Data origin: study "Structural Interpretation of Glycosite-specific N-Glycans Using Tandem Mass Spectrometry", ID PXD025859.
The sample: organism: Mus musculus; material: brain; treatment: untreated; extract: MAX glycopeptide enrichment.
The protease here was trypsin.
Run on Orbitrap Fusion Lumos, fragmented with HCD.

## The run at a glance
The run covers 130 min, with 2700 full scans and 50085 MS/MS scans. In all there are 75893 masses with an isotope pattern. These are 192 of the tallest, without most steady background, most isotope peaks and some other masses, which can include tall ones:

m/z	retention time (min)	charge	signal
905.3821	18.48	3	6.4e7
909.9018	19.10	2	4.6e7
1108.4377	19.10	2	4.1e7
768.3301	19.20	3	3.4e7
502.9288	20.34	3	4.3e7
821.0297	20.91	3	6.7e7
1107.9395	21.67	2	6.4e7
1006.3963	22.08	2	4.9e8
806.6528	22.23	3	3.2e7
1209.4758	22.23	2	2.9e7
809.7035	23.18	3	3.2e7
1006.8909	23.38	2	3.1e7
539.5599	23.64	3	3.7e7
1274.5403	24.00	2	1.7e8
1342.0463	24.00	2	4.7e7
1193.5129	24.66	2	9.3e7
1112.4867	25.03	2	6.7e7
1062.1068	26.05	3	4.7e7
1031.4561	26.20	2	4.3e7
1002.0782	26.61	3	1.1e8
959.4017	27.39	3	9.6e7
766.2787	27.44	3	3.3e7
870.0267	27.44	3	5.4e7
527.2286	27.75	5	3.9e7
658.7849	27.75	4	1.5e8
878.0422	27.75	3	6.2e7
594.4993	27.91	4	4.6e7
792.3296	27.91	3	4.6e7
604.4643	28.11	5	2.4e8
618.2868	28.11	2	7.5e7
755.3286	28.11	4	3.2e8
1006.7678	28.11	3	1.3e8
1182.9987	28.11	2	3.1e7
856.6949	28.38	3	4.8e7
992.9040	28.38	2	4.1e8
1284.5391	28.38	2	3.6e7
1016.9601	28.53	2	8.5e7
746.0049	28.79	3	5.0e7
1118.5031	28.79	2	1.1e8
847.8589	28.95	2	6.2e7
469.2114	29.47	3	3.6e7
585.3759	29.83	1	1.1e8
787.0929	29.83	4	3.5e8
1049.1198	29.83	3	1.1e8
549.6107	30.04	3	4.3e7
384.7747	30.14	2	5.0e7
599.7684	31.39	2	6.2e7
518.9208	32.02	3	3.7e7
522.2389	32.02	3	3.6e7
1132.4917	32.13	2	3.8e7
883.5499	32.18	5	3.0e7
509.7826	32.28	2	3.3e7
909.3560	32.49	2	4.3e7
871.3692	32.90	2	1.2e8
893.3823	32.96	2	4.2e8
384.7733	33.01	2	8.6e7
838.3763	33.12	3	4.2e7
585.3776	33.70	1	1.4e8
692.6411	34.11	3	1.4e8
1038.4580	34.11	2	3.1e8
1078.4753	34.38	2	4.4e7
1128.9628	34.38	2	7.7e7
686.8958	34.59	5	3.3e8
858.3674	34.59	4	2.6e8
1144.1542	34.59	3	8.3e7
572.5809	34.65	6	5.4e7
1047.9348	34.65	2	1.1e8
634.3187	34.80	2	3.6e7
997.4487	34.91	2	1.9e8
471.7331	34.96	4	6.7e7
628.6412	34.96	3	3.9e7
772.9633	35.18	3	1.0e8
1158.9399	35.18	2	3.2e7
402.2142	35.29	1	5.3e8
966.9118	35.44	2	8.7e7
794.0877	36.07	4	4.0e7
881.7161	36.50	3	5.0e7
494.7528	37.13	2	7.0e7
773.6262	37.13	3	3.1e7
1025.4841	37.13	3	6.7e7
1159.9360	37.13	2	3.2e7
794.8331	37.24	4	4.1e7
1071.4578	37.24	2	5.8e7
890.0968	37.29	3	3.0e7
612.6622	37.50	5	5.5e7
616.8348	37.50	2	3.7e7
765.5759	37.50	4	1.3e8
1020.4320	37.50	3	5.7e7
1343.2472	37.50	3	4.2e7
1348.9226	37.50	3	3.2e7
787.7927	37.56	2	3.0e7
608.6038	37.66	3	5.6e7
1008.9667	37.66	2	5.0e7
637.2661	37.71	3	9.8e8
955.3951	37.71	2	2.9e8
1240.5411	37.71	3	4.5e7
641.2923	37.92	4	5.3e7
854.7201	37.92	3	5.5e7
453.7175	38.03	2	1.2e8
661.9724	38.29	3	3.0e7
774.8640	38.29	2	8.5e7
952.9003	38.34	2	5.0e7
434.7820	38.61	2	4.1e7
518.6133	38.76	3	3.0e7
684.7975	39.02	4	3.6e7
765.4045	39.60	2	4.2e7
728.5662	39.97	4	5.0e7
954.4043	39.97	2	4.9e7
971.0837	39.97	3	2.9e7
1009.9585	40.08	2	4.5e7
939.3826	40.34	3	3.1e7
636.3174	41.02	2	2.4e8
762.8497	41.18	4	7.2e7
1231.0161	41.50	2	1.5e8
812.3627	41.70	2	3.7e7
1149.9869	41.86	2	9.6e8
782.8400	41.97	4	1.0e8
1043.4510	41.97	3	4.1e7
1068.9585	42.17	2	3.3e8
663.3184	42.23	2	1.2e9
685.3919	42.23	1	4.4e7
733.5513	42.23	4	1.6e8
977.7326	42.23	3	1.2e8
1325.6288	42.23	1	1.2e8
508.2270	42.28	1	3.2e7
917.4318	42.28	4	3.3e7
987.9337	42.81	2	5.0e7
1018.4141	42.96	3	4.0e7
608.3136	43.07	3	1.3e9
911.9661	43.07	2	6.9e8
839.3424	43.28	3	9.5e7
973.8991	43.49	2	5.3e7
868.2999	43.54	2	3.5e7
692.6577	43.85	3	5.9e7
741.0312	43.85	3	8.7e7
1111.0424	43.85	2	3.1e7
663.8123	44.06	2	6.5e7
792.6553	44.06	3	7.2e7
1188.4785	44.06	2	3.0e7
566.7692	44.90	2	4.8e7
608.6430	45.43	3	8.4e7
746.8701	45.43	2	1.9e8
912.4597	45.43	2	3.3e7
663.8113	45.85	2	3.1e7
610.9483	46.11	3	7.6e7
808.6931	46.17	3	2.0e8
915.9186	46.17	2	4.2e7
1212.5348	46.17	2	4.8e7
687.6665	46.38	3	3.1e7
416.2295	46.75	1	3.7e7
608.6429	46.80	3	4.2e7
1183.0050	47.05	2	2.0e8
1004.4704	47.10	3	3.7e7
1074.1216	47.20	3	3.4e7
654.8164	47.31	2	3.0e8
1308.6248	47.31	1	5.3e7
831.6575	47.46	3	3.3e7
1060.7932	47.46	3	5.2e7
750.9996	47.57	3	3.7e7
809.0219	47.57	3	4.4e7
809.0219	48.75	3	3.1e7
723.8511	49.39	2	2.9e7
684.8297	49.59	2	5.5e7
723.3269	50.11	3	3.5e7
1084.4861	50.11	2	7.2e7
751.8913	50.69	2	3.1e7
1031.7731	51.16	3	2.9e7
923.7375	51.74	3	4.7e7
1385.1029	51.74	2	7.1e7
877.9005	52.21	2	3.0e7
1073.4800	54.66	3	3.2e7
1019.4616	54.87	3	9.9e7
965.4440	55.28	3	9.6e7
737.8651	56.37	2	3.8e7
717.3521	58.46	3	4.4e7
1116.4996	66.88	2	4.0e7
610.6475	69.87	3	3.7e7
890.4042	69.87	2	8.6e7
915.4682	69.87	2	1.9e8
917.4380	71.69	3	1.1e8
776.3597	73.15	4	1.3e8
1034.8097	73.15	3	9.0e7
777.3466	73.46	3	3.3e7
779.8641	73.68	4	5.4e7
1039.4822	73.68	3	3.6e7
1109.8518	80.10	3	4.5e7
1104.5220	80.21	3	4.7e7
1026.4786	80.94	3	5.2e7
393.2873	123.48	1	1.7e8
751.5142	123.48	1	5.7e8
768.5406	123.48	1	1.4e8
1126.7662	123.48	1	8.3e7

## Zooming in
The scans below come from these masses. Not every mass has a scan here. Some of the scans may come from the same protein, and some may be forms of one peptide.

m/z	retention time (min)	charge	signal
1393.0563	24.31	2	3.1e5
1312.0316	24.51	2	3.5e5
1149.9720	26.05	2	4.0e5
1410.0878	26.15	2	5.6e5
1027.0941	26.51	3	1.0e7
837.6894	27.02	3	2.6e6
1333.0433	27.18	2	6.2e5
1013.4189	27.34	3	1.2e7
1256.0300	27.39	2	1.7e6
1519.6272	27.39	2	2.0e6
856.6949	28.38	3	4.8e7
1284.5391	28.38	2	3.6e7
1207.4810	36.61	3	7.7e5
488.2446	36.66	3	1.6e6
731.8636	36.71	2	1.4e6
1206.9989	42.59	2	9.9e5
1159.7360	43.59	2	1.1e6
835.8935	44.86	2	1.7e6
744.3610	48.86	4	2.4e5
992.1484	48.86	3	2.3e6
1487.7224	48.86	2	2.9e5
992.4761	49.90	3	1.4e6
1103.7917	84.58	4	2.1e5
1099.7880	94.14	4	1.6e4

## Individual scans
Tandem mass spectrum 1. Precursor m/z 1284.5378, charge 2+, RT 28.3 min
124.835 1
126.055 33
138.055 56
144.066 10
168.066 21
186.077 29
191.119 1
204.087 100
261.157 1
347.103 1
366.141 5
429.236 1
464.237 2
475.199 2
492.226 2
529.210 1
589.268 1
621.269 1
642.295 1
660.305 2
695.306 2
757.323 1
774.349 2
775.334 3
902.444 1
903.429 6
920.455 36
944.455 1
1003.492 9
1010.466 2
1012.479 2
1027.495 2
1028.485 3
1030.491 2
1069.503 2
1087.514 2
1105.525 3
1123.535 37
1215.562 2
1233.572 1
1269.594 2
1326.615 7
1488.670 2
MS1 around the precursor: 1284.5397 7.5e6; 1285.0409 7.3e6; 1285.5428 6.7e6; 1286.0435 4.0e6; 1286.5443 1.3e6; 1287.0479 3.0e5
Labelled peaks: 261.16 y2 +NK, 492.23 y4 +C[+57.0215]A, 621.27 y5 +E, 429.24 b4, 589.27 b5 +C[+57.0215], 660.31 b6 +A, 774.35 b7 +N, 475.20 y4-NH3, 642.30 b6-H2O, 757.32 b7-NH3, 138.06 ox HexNAc fragment, 144.07 ox HexNAc fragment, 168.07 ox HexNAc-2H2O, 186.08 ox HexNAc-H2O, 204.09 ox HexNAc, 366.14 ox HexHexNAc, 920.46 Y0, 1123.54 Y1, 1269.59 Y1+Fuc, 1326.62 Y2, 1488.67 Y3
Leading candidate: LSVEC[+57.0215]AN[+1647.6132]K
Assignment confidence: 0.90
Source protein: Synaptophysin (Syp, Q62277)

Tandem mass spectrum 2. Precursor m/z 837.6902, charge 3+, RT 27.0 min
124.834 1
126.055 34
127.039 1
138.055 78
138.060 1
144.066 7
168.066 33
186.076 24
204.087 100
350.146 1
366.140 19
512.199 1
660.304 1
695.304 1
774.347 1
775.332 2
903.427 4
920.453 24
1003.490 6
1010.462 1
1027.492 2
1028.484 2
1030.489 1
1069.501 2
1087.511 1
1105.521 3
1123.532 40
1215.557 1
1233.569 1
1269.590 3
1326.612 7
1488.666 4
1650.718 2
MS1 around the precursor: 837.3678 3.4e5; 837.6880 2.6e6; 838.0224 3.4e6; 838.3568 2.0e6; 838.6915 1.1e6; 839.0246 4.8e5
Labelled peaks: 660.30 b6, 774.35 b7 +N, 138.06 ox HexNAc fragment, 144.07 ox HexNAc fragment, 168.07 ox HexNAc-2H2O, 186.08 ox HexNAc-H2O, 204.09 ox HexNAc, 366.14 ox HexHexNAc, 512.20 ox HexHexNAcFuc, 920.45 Y0, 1123.53 Y1, 1269.59 Y1+Fuc, 1326.61 Y2, 1488.67 Y3, 1650.72 Y4
Leading candidate: LSVEC[+57.0215]ANK plus an N-glycan near 1591 Da; its composition is open
Assignment confidence: 0.90
Source protein: Synaptophysin (Syp, Q62277)

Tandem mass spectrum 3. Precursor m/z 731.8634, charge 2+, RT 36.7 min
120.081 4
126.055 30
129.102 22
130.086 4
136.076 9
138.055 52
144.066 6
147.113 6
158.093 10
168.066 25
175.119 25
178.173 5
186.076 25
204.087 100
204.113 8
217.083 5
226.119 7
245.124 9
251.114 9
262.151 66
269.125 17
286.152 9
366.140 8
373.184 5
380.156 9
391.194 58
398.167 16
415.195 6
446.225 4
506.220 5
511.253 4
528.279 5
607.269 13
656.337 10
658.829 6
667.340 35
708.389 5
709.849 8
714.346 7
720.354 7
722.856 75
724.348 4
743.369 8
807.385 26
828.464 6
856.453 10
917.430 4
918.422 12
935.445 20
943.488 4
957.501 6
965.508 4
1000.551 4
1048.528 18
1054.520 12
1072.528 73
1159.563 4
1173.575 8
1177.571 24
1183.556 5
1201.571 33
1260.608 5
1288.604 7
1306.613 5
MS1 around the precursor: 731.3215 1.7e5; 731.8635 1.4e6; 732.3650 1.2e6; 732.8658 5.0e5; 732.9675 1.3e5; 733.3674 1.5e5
Labelled peaks: 175.12 y1 +R, 262.15 y2 +S, 391.19 y3 +E, 506.22 y4 +D, 607.27 y5 +T, 720.35 y6 +I, 807.39 y7 +S, 935.45 y8 +Q, 1048.53 y9 +I, 1177.57 y10 +E, 667.34 y11++ +R, 286.15 b2 +ER, 415.20 b3 +E, 528.28 b4 +I, 656.34 b5 +Q, 743.37 b6 +S, 856.45 b7 +I, 957.50 b8 +T, 1072.53 b9 +D, 1201.57 b10 +E, 1288.60 b11 +S, 158.09 y1-NH3, 245.12 y2-NH3, 373.18 y3-H2O, 917.43 y8-H2O, 918.42 y8-NH3, 1159.56 y10-H2O, 658.83 y11-NH3++, 269.13 b2-NH3, 398.17 b3-NH3, 511.25 b4-NH3, 1054.52 b9-H2O, 1183.56 b10-H2O, 828.46 a7, 1173.58 a10, 1260.61 a11, 722.86 p-H2O++, 217.08 int TD
Leading candidate: EREIQSITDESR
Assignment confidence: 0.99
Source protein: Solute carrier family 12 member 5 (Slc12a5, Q91V14)

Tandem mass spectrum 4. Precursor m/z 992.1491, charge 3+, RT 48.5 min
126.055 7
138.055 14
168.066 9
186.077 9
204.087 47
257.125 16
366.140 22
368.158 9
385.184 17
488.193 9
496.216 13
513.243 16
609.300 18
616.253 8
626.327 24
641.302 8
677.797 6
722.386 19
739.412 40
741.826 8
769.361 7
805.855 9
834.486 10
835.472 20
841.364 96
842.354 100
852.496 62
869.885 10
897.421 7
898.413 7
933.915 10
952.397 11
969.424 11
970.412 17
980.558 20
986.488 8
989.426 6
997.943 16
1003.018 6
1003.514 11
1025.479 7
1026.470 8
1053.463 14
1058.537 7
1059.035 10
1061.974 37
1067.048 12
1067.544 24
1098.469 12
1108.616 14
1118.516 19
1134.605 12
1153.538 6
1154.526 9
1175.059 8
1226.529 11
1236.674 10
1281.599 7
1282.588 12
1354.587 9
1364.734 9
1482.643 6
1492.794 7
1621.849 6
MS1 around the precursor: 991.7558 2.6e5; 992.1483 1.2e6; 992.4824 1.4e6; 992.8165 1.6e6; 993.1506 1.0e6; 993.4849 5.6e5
Labelled peaks: 488.19 y4, 616.25 y5 +Q, 841.36 y7 +PQ, 969.42 y8 +Q, 257.13 b2 +QQ, 385.18 b3 +Q, 513.24 b4 +Q, 626.33 b5 +L, 739.41 b6 +L, 852.50 b7 +I, 980.56 b8 +Q, 1108.62 b9 +Q, 1236.67 b10 +Q, 1364.73 b11 +Q, 1492.79 b12 +Q, 952.40 y8-NH3, 368.16 b3-NH3, 496.22 b4-NH3, 609.30 b5-NH3, 722.39 b6-NH3, 834.49 b7-H2O, 835.47 b7-NH3
Leading candidate: QQQQLLIQQQQQQQQQQPQQNHMS at M+1
Assignment confidence: 0.90
Source protein: Protein lin-7 homolog A (Lin7a, Q8JZS0)

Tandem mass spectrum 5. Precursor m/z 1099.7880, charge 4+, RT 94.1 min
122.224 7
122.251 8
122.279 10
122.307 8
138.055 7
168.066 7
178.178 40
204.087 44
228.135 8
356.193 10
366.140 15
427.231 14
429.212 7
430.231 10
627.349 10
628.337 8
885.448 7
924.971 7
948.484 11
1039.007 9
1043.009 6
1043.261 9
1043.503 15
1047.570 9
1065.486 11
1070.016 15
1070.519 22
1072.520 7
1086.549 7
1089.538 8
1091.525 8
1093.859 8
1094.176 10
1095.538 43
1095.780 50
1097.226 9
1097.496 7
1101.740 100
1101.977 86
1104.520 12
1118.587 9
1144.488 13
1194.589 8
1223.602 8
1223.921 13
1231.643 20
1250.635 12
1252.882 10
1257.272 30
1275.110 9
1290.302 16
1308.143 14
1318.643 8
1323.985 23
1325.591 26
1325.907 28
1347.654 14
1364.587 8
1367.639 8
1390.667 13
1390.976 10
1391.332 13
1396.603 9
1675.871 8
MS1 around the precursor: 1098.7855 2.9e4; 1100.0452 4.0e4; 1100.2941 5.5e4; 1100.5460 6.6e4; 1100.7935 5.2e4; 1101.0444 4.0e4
Labelled peaks: 1086.55 y19++, 1194.59 y21++ +SE, 1367.64 y24++ +GQ[+0.9840]C[+57.0215], 1104.52 y29+++, 1223.60 y32+++ +SNR, 1257.27 y33+++ +T, 1290.30 y34+++ +V, 1323.99 y35+++ +T, 1347.65 y36+++ +A, 1043.01 y37++++ +Q, 228.14 b2 +LN, 356.19 b3 +Q, 427.23 b4 +A, 627.35 b6 +TV, 924.97 b17++, 1095.54 p-NH3++++, 1043.26 y37++++ iso1, 1095.78 p-NH3++++ iso1
Leading candidate: LNQATVTSNRPGLFYGQ[+0.9840]C[+57.0215]SEIC[+57.0215]GSNHSFMPIVLEMVPLK
Assignment confidence: 0.20
Also possible: LNQATVTSN[+0.9840]RPGLFYGQC[+57.0215]SEIC[+57.0215]GSNHSFMPIVLEMVPLK (0.15)
Source protein: Cytochrome c oxidase subunit 2 (Mtco2, P00405), if the peptide is right

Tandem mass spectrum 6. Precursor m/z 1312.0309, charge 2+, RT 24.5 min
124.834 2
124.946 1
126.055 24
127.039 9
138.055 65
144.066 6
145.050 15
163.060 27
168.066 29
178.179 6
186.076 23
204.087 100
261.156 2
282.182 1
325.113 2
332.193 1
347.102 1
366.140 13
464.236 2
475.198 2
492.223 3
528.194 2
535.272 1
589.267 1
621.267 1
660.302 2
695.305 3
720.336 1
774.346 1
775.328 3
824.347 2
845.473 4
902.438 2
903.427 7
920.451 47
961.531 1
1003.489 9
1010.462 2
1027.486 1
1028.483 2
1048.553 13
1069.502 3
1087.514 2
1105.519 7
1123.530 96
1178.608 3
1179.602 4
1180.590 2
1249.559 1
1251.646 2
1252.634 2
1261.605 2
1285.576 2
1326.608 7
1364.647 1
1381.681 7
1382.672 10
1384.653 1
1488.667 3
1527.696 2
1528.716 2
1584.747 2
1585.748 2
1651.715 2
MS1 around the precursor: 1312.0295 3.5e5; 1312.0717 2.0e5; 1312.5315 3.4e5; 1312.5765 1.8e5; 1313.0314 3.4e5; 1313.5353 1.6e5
Labelled peaks: 261.16 y2 +NK, 332.19 y3 +A, 492.22 y4 +C[+57.0215], 621.27 y5 +E, 720.34 y6 +V, 589.27 b5, 660.30 b6 +A, 774.35 b7 +N, 475.20 y4-NH3, 282.18 b3-H2O, 138.06 ox HexNAc fragment, 144.07 ox HexNAc fragment, 168.07 ox HexNAc-2H2O, 186.08 ox HexNAc-H2O, 204.09 ox HexNAc, 366.14 ox HexHexNAc, 528.19 ox Hex2HexNAc, 920.45 Y0, 1123.53 Y1, 1326.61 Y2, 1488.67 Y3
Leading candidate: LSVEC[+57.0215]ANK carrying about 1703 Da of N-glycan of unsettled composition
Assignment confidence: 0.90
Source protein: Synaptophysin (Syp, Q62277)

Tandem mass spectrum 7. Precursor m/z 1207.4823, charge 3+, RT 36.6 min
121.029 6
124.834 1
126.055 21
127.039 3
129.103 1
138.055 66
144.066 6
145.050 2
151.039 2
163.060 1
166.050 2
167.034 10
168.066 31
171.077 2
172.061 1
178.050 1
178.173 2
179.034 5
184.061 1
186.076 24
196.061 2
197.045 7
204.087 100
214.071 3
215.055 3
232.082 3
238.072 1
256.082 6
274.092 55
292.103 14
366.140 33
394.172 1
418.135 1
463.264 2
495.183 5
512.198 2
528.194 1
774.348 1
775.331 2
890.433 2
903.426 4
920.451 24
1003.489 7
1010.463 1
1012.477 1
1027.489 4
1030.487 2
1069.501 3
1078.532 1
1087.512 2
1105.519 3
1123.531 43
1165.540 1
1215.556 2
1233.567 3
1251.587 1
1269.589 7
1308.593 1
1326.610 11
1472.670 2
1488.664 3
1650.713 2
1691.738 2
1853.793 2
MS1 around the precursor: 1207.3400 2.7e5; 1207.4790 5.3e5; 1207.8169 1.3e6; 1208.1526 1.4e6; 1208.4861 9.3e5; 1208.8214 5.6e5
Labelled peaks: no ion series assigned
Leading candidate: unidentified

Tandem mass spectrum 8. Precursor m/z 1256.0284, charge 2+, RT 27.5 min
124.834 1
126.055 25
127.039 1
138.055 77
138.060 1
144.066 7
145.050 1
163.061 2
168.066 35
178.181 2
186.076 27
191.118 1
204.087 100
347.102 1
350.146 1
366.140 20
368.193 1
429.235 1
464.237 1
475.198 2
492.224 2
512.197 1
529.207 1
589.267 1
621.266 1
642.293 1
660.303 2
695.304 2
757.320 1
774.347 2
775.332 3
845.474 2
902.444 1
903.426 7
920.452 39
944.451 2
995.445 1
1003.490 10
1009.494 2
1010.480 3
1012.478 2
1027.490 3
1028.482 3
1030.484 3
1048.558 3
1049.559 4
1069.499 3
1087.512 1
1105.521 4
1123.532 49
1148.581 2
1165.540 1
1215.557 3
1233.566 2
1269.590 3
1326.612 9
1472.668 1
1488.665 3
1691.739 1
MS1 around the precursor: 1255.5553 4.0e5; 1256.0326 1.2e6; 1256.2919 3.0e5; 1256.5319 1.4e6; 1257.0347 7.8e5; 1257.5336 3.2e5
Labelled peaks: 492.22 y4, 621.27 y5 +E, 429.24 b4, 589.27 b5 +C[+57.0215], 660.30 b6 +A, 774.35 b7 +N, 475.20 y4-NH3, 642.29 b6-H2O, 757.32 b7-NH3, 138.06 ox HexNAc fragment, 144.07 ox HexNAc fragment, 168.07 ox HexNAc-2H2O, 186.08 ox HexNAc-H2O, 204.09 ox HexNAc, 366.14 ox HexHexNAc, 512.20 ox HexHexNAcFuc, 920.45 Y0, 1123.53 Y1, 1269.59 Y1+Fuc, 1326.61 Y2, 1472.67 Y2+Fuc, 1488.67 Y3
Leading candidate: LSVEC[+57.0215]ANK carrying about 1591 Da of N-glycan of unsettled composition
Assignment confidence: 0.90
Source protein: Synaptophysin (Syp, Q62277)

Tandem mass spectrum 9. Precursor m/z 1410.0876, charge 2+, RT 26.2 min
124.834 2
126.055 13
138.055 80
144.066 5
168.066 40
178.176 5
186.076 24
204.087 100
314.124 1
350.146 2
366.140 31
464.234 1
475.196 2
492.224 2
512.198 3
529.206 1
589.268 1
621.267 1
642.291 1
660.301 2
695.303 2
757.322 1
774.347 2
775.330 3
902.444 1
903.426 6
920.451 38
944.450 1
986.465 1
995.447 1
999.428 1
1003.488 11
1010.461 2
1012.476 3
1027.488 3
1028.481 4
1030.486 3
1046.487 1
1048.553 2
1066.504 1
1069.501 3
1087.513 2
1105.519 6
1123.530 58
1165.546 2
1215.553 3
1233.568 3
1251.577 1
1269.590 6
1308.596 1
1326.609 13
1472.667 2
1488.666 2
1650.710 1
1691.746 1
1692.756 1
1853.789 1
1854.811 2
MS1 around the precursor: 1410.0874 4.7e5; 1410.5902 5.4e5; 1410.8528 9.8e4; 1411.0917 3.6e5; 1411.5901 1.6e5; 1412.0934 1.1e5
Labelled peaks: 492.22 y4, 621.27 y5 +E, 589.27 b5, 660.30 b6 +A, 774.35 b7 +N, 475.20 y4-NH3, 642.29 b6-H2O, 757.32 b7-NH3, 138.06 ox HexNAc fragment, 144.07 ox HexNAc fragment, 168.07 ox HexNAc-2H2O, 186.08 ox HexNAc-H2O, 204.09 ox HexNAc, 366.14 ox HexHexNAc, 512.20 ox HexHexNAcFuc, 920.45 Y0, 1123.53 Y1, 1269.59 Y1+Fuc, 1326.61 Y2, 1472.67 Y2+Fuc, 1488.67 Y3, 1650.71 Y4
Leading candidate: LSVEC[+57.0215]ANK plus an N-glycan near 1899 Da; its composition is open
Assignment confidence: 0.90
Source protein: Synaptophysin (Syp, Q62277)

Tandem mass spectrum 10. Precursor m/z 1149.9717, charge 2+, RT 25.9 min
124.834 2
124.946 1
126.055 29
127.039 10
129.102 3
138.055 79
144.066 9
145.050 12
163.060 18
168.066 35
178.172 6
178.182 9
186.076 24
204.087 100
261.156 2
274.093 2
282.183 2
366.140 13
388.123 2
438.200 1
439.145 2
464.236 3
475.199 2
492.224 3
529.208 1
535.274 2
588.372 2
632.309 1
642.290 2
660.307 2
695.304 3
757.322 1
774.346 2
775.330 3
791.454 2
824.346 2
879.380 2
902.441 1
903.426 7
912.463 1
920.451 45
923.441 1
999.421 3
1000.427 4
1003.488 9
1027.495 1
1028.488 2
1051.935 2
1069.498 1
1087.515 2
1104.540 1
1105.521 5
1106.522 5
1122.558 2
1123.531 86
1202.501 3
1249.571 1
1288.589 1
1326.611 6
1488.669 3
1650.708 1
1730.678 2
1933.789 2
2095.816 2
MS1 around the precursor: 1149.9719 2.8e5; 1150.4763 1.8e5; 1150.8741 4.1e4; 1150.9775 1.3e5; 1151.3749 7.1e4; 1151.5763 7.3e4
Labelled peaks: 261.16 y2 +NK, 492.22 y4 +C[+57.0215]A, 660.31 b6, 774.35 b7 +N, 129.10 y1-H2O, 475.20 y4-NH3, 282.18 b3-H2O, 642.29 b6-H2O, 757.32 b7-NH3, 632.31 a6, 138.06 ox HexNAc fragment, 144.07 ox HexNAc fragment, 168.07 ox HexNAc-2H2O, 186.08 ox HexNAc-H2O, 204.09 ox HexNAc, 366.14 ox HexHexNAc, 920.45 Y0, 1123.53 Y1, 1326.61 Y2, 1488.67 Y3, 1650.71 Y4
Leading candidate: LSVEC[+57.0215]AN[+1378.4757]K
Assignment confidence: 0.90
Source protein: Synaptophysin (Syp, Q62277)

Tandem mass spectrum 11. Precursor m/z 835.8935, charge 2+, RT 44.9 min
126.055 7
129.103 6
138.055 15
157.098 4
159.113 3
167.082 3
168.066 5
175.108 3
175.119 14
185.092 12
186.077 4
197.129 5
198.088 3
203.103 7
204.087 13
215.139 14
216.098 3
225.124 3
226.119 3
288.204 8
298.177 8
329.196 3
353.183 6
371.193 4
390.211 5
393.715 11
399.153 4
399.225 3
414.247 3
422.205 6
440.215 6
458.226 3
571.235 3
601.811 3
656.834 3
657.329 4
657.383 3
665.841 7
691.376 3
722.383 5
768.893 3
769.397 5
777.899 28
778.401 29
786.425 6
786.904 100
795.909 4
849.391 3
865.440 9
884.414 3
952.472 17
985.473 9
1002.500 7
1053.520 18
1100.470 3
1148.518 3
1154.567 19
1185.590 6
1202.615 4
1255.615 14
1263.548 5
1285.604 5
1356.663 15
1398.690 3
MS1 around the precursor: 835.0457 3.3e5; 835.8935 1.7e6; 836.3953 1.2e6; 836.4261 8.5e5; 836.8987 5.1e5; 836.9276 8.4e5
Labelled peaks: 175.12 y1 +R, 288.20 y2 +I, 1100.47 y9, 371.19 b3 +EIQ, 458.23 b4 +S, 414.25 y4-H3PO4, 657.38 y6-H3PO4, 786.43 y7-H3PO4, 393.72 y7-H3PO4++, 1002.50 y9-H3PO4, 1202.62 y11-H3PO4, 601.81 y11-H3PO4++, 665.84 y12-H3PO4++, 722.38 y13-H3PO4++, 225.12 b2-H2O, 353.18 b3-H2O, 440.22 b4-H2O, 1285.60 b12-H3PO4, 1398.69 b13-H3PO4, 215.14 a2, 786.90 p-H3PO4++, 198.09 int QS-H2O, 216.10 int QS
Leading candidate: EIQSITDESRGS[+79.9663]IR
Assignment confidence: 0.70
Also possible: EIQSITDES[+79.9663]RGSIR (0.30)
Source protein: Solute carrier family 12 member 5 (Slc12a5, Q91V14)

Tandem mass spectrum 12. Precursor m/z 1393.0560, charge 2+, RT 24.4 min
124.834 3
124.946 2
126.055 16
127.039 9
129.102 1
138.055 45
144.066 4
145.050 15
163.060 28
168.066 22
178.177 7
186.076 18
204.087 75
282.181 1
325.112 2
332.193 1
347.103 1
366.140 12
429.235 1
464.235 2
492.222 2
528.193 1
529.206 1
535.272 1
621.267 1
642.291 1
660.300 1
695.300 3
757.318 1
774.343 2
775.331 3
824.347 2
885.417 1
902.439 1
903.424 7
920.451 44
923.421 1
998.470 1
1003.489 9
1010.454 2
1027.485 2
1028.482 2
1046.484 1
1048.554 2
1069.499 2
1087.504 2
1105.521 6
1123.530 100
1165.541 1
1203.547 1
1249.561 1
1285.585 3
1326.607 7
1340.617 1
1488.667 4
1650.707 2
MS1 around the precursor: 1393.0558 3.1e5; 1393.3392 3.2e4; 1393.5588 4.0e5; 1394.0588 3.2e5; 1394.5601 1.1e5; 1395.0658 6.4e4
Labelled peaks: 332.19 y3 +ANK, 492.22 y4 +C[+57.0215], 621.27 y5 +E, 429.24 b4, 660.30 b6 +C[+57.0215]A, 774.34 b7 +N, 129.10 y1-H2O, 282.18 b3-H2O, 642.29 b6-H2O, 757.32 b7-NH3, 138.06 ox HexNAc fragment, 144.07 ox HexNAc fragment, 168.07 ox HexNAc-2H2O, 186.08 ox HexNAc-H2O, 204.09 ox HexNAc, 366.14 ox HexHexNAc, 528.19 ox Hex2HexNAc, 920.45 Y0, 1123.53 Y1, 1326.61 Y2, 1488.67 Y3, 1650.71 Y4
Leading candidate: LSVEC[+57.0215]ANK plus an N-glycan near 1865 Da; its composition is open
Assignment confidence: 0.90
Source protein: Synaptophysin (Syp, Q62277)

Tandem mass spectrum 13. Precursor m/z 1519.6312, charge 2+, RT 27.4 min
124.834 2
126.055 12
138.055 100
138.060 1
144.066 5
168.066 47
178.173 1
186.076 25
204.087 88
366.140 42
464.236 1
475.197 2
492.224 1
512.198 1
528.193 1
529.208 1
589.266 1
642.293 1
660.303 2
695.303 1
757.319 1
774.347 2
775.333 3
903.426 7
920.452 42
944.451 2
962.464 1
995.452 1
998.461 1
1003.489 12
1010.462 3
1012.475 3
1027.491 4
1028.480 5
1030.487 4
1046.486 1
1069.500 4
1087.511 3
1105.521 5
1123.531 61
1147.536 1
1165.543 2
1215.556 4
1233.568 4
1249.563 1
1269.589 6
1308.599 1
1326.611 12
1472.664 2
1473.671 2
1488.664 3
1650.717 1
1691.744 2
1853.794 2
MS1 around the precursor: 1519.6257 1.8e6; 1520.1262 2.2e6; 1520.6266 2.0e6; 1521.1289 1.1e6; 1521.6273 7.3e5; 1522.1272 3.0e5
Labelled peaks: 492.22 y4, 589.27 b5, 660.30 b6 +A, 774.35 b7 +N, 475.20 y4-NH3, 642.29 b6-H2O, 757.32 b7-NH3, 138.06 ox HexNAc fragment, 144.07 ox HexNAc fragment, 168.07 ox HexNAc-2H2O, 186.08 ox HexNAc-H2O, 204.09 ox HexNAc, 366.14 ox HexHexNAc, 512.20 ox HexHexNAcFuc, 528.19 ox Hex2HexNAc, 920.45 Y0, 1123.53 Y1, 1269.59 Y1+Fuc, 1326.61 Y2, 1472.66 Y2+Fuc, 1488.66 Y3, 1650.72 Y4, 1473.67 Y2+Fuc iso1
Leading candidate: LSVEC[+57.0215]ANK plus an N-glycan near 2118 Da; its composition is open
Assignment confidence: 0.90
Source protein: Synaptophysin (Syp, Q62277)

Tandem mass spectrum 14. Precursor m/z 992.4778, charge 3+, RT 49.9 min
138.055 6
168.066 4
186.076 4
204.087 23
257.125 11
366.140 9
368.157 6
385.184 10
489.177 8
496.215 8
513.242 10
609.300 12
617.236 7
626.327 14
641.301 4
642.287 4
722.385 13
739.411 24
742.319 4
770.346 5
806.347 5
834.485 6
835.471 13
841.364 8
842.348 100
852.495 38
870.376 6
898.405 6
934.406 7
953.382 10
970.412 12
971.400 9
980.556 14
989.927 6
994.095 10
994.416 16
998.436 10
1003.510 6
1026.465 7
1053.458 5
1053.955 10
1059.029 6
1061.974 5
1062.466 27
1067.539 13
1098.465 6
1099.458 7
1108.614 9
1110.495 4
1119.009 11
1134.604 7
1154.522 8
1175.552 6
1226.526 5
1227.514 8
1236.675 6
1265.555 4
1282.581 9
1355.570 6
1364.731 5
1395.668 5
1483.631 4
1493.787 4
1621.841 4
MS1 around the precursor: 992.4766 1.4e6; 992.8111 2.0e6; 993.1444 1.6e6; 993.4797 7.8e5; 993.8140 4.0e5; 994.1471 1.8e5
Labelled peaks: no ion series assigned
Leading candidate: no reliable match

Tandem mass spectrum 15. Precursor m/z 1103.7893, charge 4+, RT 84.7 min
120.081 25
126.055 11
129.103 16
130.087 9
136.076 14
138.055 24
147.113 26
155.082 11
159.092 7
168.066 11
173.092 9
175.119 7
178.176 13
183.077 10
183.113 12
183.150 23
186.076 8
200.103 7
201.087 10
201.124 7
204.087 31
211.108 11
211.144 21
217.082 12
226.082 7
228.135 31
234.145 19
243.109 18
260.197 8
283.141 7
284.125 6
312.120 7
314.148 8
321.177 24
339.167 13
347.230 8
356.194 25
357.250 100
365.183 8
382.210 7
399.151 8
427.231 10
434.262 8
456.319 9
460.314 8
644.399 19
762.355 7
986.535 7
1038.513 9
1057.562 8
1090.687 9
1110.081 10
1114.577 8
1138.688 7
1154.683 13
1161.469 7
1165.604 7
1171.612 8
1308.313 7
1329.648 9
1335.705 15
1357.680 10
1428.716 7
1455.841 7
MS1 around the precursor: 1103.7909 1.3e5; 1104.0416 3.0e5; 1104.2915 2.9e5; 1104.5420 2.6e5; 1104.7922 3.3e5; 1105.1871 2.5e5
Labelled peaks: 147.11 y1 +K, 260.20 y2 +L, 357.25 y3 +P, 456.32 y4 +V, 1154.68 y10, 1038.51 y18++, 228.14 b2 +LN, 356.19 b3 +Q, 427.23 b4 +A, 129.10 y1-H2O, 130.09 y1-NH3, 1090.69 y10-CH4SO, 211.11 b2-NH3, 339.17 b3-NH3, 1165.60 b11-NH3, 1335.71 b13-NH3, 314.15 int NQA, 120.08 immonium F, 136.08 immonium Y
Leading candidate: LNQATVTSNRPGLFYGQC[+57.0215]SEIC[+57.0215]GSN[+0.9840]HSFMPIVLEM[+15.9949]VPLK
Assignment confidence: 0.30
Also possible: LNQATVTSNRPGLFYGQC[+57.0215]SEIC[+57.0215]GSN[+0.9840]HSFM[+15.9949]PIVLEMVPLK (0.10)
Source protein: Cytochrome c oxidase subunit 2 (Mtco2, P00405), if the peptide is right

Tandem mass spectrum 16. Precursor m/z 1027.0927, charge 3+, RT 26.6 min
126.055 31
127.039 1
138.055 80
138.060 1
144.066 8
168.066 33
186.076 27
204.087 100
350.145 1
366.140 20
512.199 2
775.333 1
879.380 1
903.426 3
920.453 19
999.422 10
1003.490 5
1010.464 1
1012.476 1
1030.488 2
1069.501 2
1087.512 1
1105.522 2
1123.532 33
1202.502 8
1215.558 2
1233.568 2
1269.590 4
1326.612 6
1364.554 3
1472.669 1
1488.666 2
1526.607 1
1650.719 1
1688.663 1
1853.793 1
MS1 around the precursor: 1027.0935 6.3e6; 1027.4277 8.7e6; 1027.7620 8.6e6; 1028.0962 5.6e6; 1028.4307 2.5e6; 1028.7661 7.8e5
Labelled peaks: no ion series assigned
Leading candidate: unknown

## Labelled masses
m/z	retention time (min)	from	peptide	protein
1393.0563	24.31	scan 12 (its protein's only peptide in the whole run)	LSVEC[+57.0215]ANK carrying about 1865 Da of N-glycan of unsettled composition	Syp (rests on one peptide)
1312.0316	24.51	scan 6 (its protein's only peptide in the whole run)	LSVEC[+57.0215]ANK carrying about 1703 Da of N-glycan of unsettled composition	Syp (rests on one peptide)
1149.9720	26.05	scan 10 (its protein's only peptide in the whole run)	LSVEC[+57.0215]AN[+1378.4757]K	Syp (rests on one peptide)
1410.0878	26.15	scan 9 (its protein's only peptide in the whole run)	LSVEC[+57.0215]ANK carrying about 1899 Da of N-glycan of unsettled composition	Syp (rests on one peptide)
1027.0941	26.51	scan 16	not assigned	-
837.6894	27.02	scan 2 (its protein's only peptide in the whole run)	LSVEC[+57.0215]ANK with an N-glycan of about 1591 Da, composition not settled	Syp (rests on one peptide)
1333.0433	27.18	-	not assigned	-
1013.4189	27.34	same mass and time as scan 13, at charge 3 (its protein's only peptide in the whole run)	LSVEC[+57.0215]ANK, glycosylated (about 2118 Da of glycan, composition uncertain)	Syp (rests on one peptide)
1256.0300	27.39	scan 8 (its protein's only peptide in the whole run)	LSVEC[+57.0215]ANK plus an N-glycan near 1591 Da; its composition is open	Syp (rests on one peptide)
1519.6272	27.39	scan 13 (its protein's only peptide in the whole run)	LSVEC[+57.0215]ANK with an N-glycan of about 2118 Da, composition not settled	Syp (rests on one peptide)
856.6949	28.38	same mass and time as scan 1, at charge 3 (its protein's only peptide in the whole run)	LSVEC[+57.0215]AN[+1647.6132]K	Syp (rests on one peptide)
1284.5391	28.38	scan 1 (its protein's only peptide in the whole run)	LSVEC[+57.0215]AN[+1647.6132]K	Syp (rests on one peptide)
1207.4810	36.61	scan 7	not assigned	-
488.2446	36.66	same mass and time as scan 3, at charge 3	EREIQSITDESR	Slc12a5
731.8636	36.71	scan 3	EREIQSITDESR	Slc12a5
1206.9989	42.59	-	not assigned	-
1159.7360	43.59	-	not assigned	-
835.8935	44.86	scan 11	EIQSITDESRGS[+79.9663]IR (site uncertain)	Slc12a5
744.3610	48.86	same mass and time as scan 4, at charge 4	QQQQLLIQQQQQQQQQQPQQNHMS at M+1	Lin7a
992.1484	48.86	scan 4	QQQQLLIQQQQQQQQQQPQQNHMS at M+1	Lin7a
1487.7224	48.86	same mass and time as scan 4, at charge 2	QQQQLLIQQQQQQQQQQPQQNHMS at M+1	Lin7a
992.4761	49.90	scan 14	not assigned	-
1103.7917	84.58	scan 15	LNQATVTSNRPGLFYGQC[+57.0215]SEIC[+57.0215]GSN[+0.9840]HSFMPIVLEM[+15.9949]VPLK (only a guess)	Mtco2, if the peptide is right
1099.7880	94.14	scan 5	LNQATVTSNRPGLFYGQ[+0.9840]C[+57.0215]SEIC[+57.0215]GSNHSFMPIVLEMVPLK (only a guess)	Mtco2, if the peptide is right

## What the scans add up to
- Scans 3 and 11: 2 peptides of Solute carrier family 12 member 5 (Slc12a5, Q91V14). These scans cover residues 950-965 of its 1138 residues.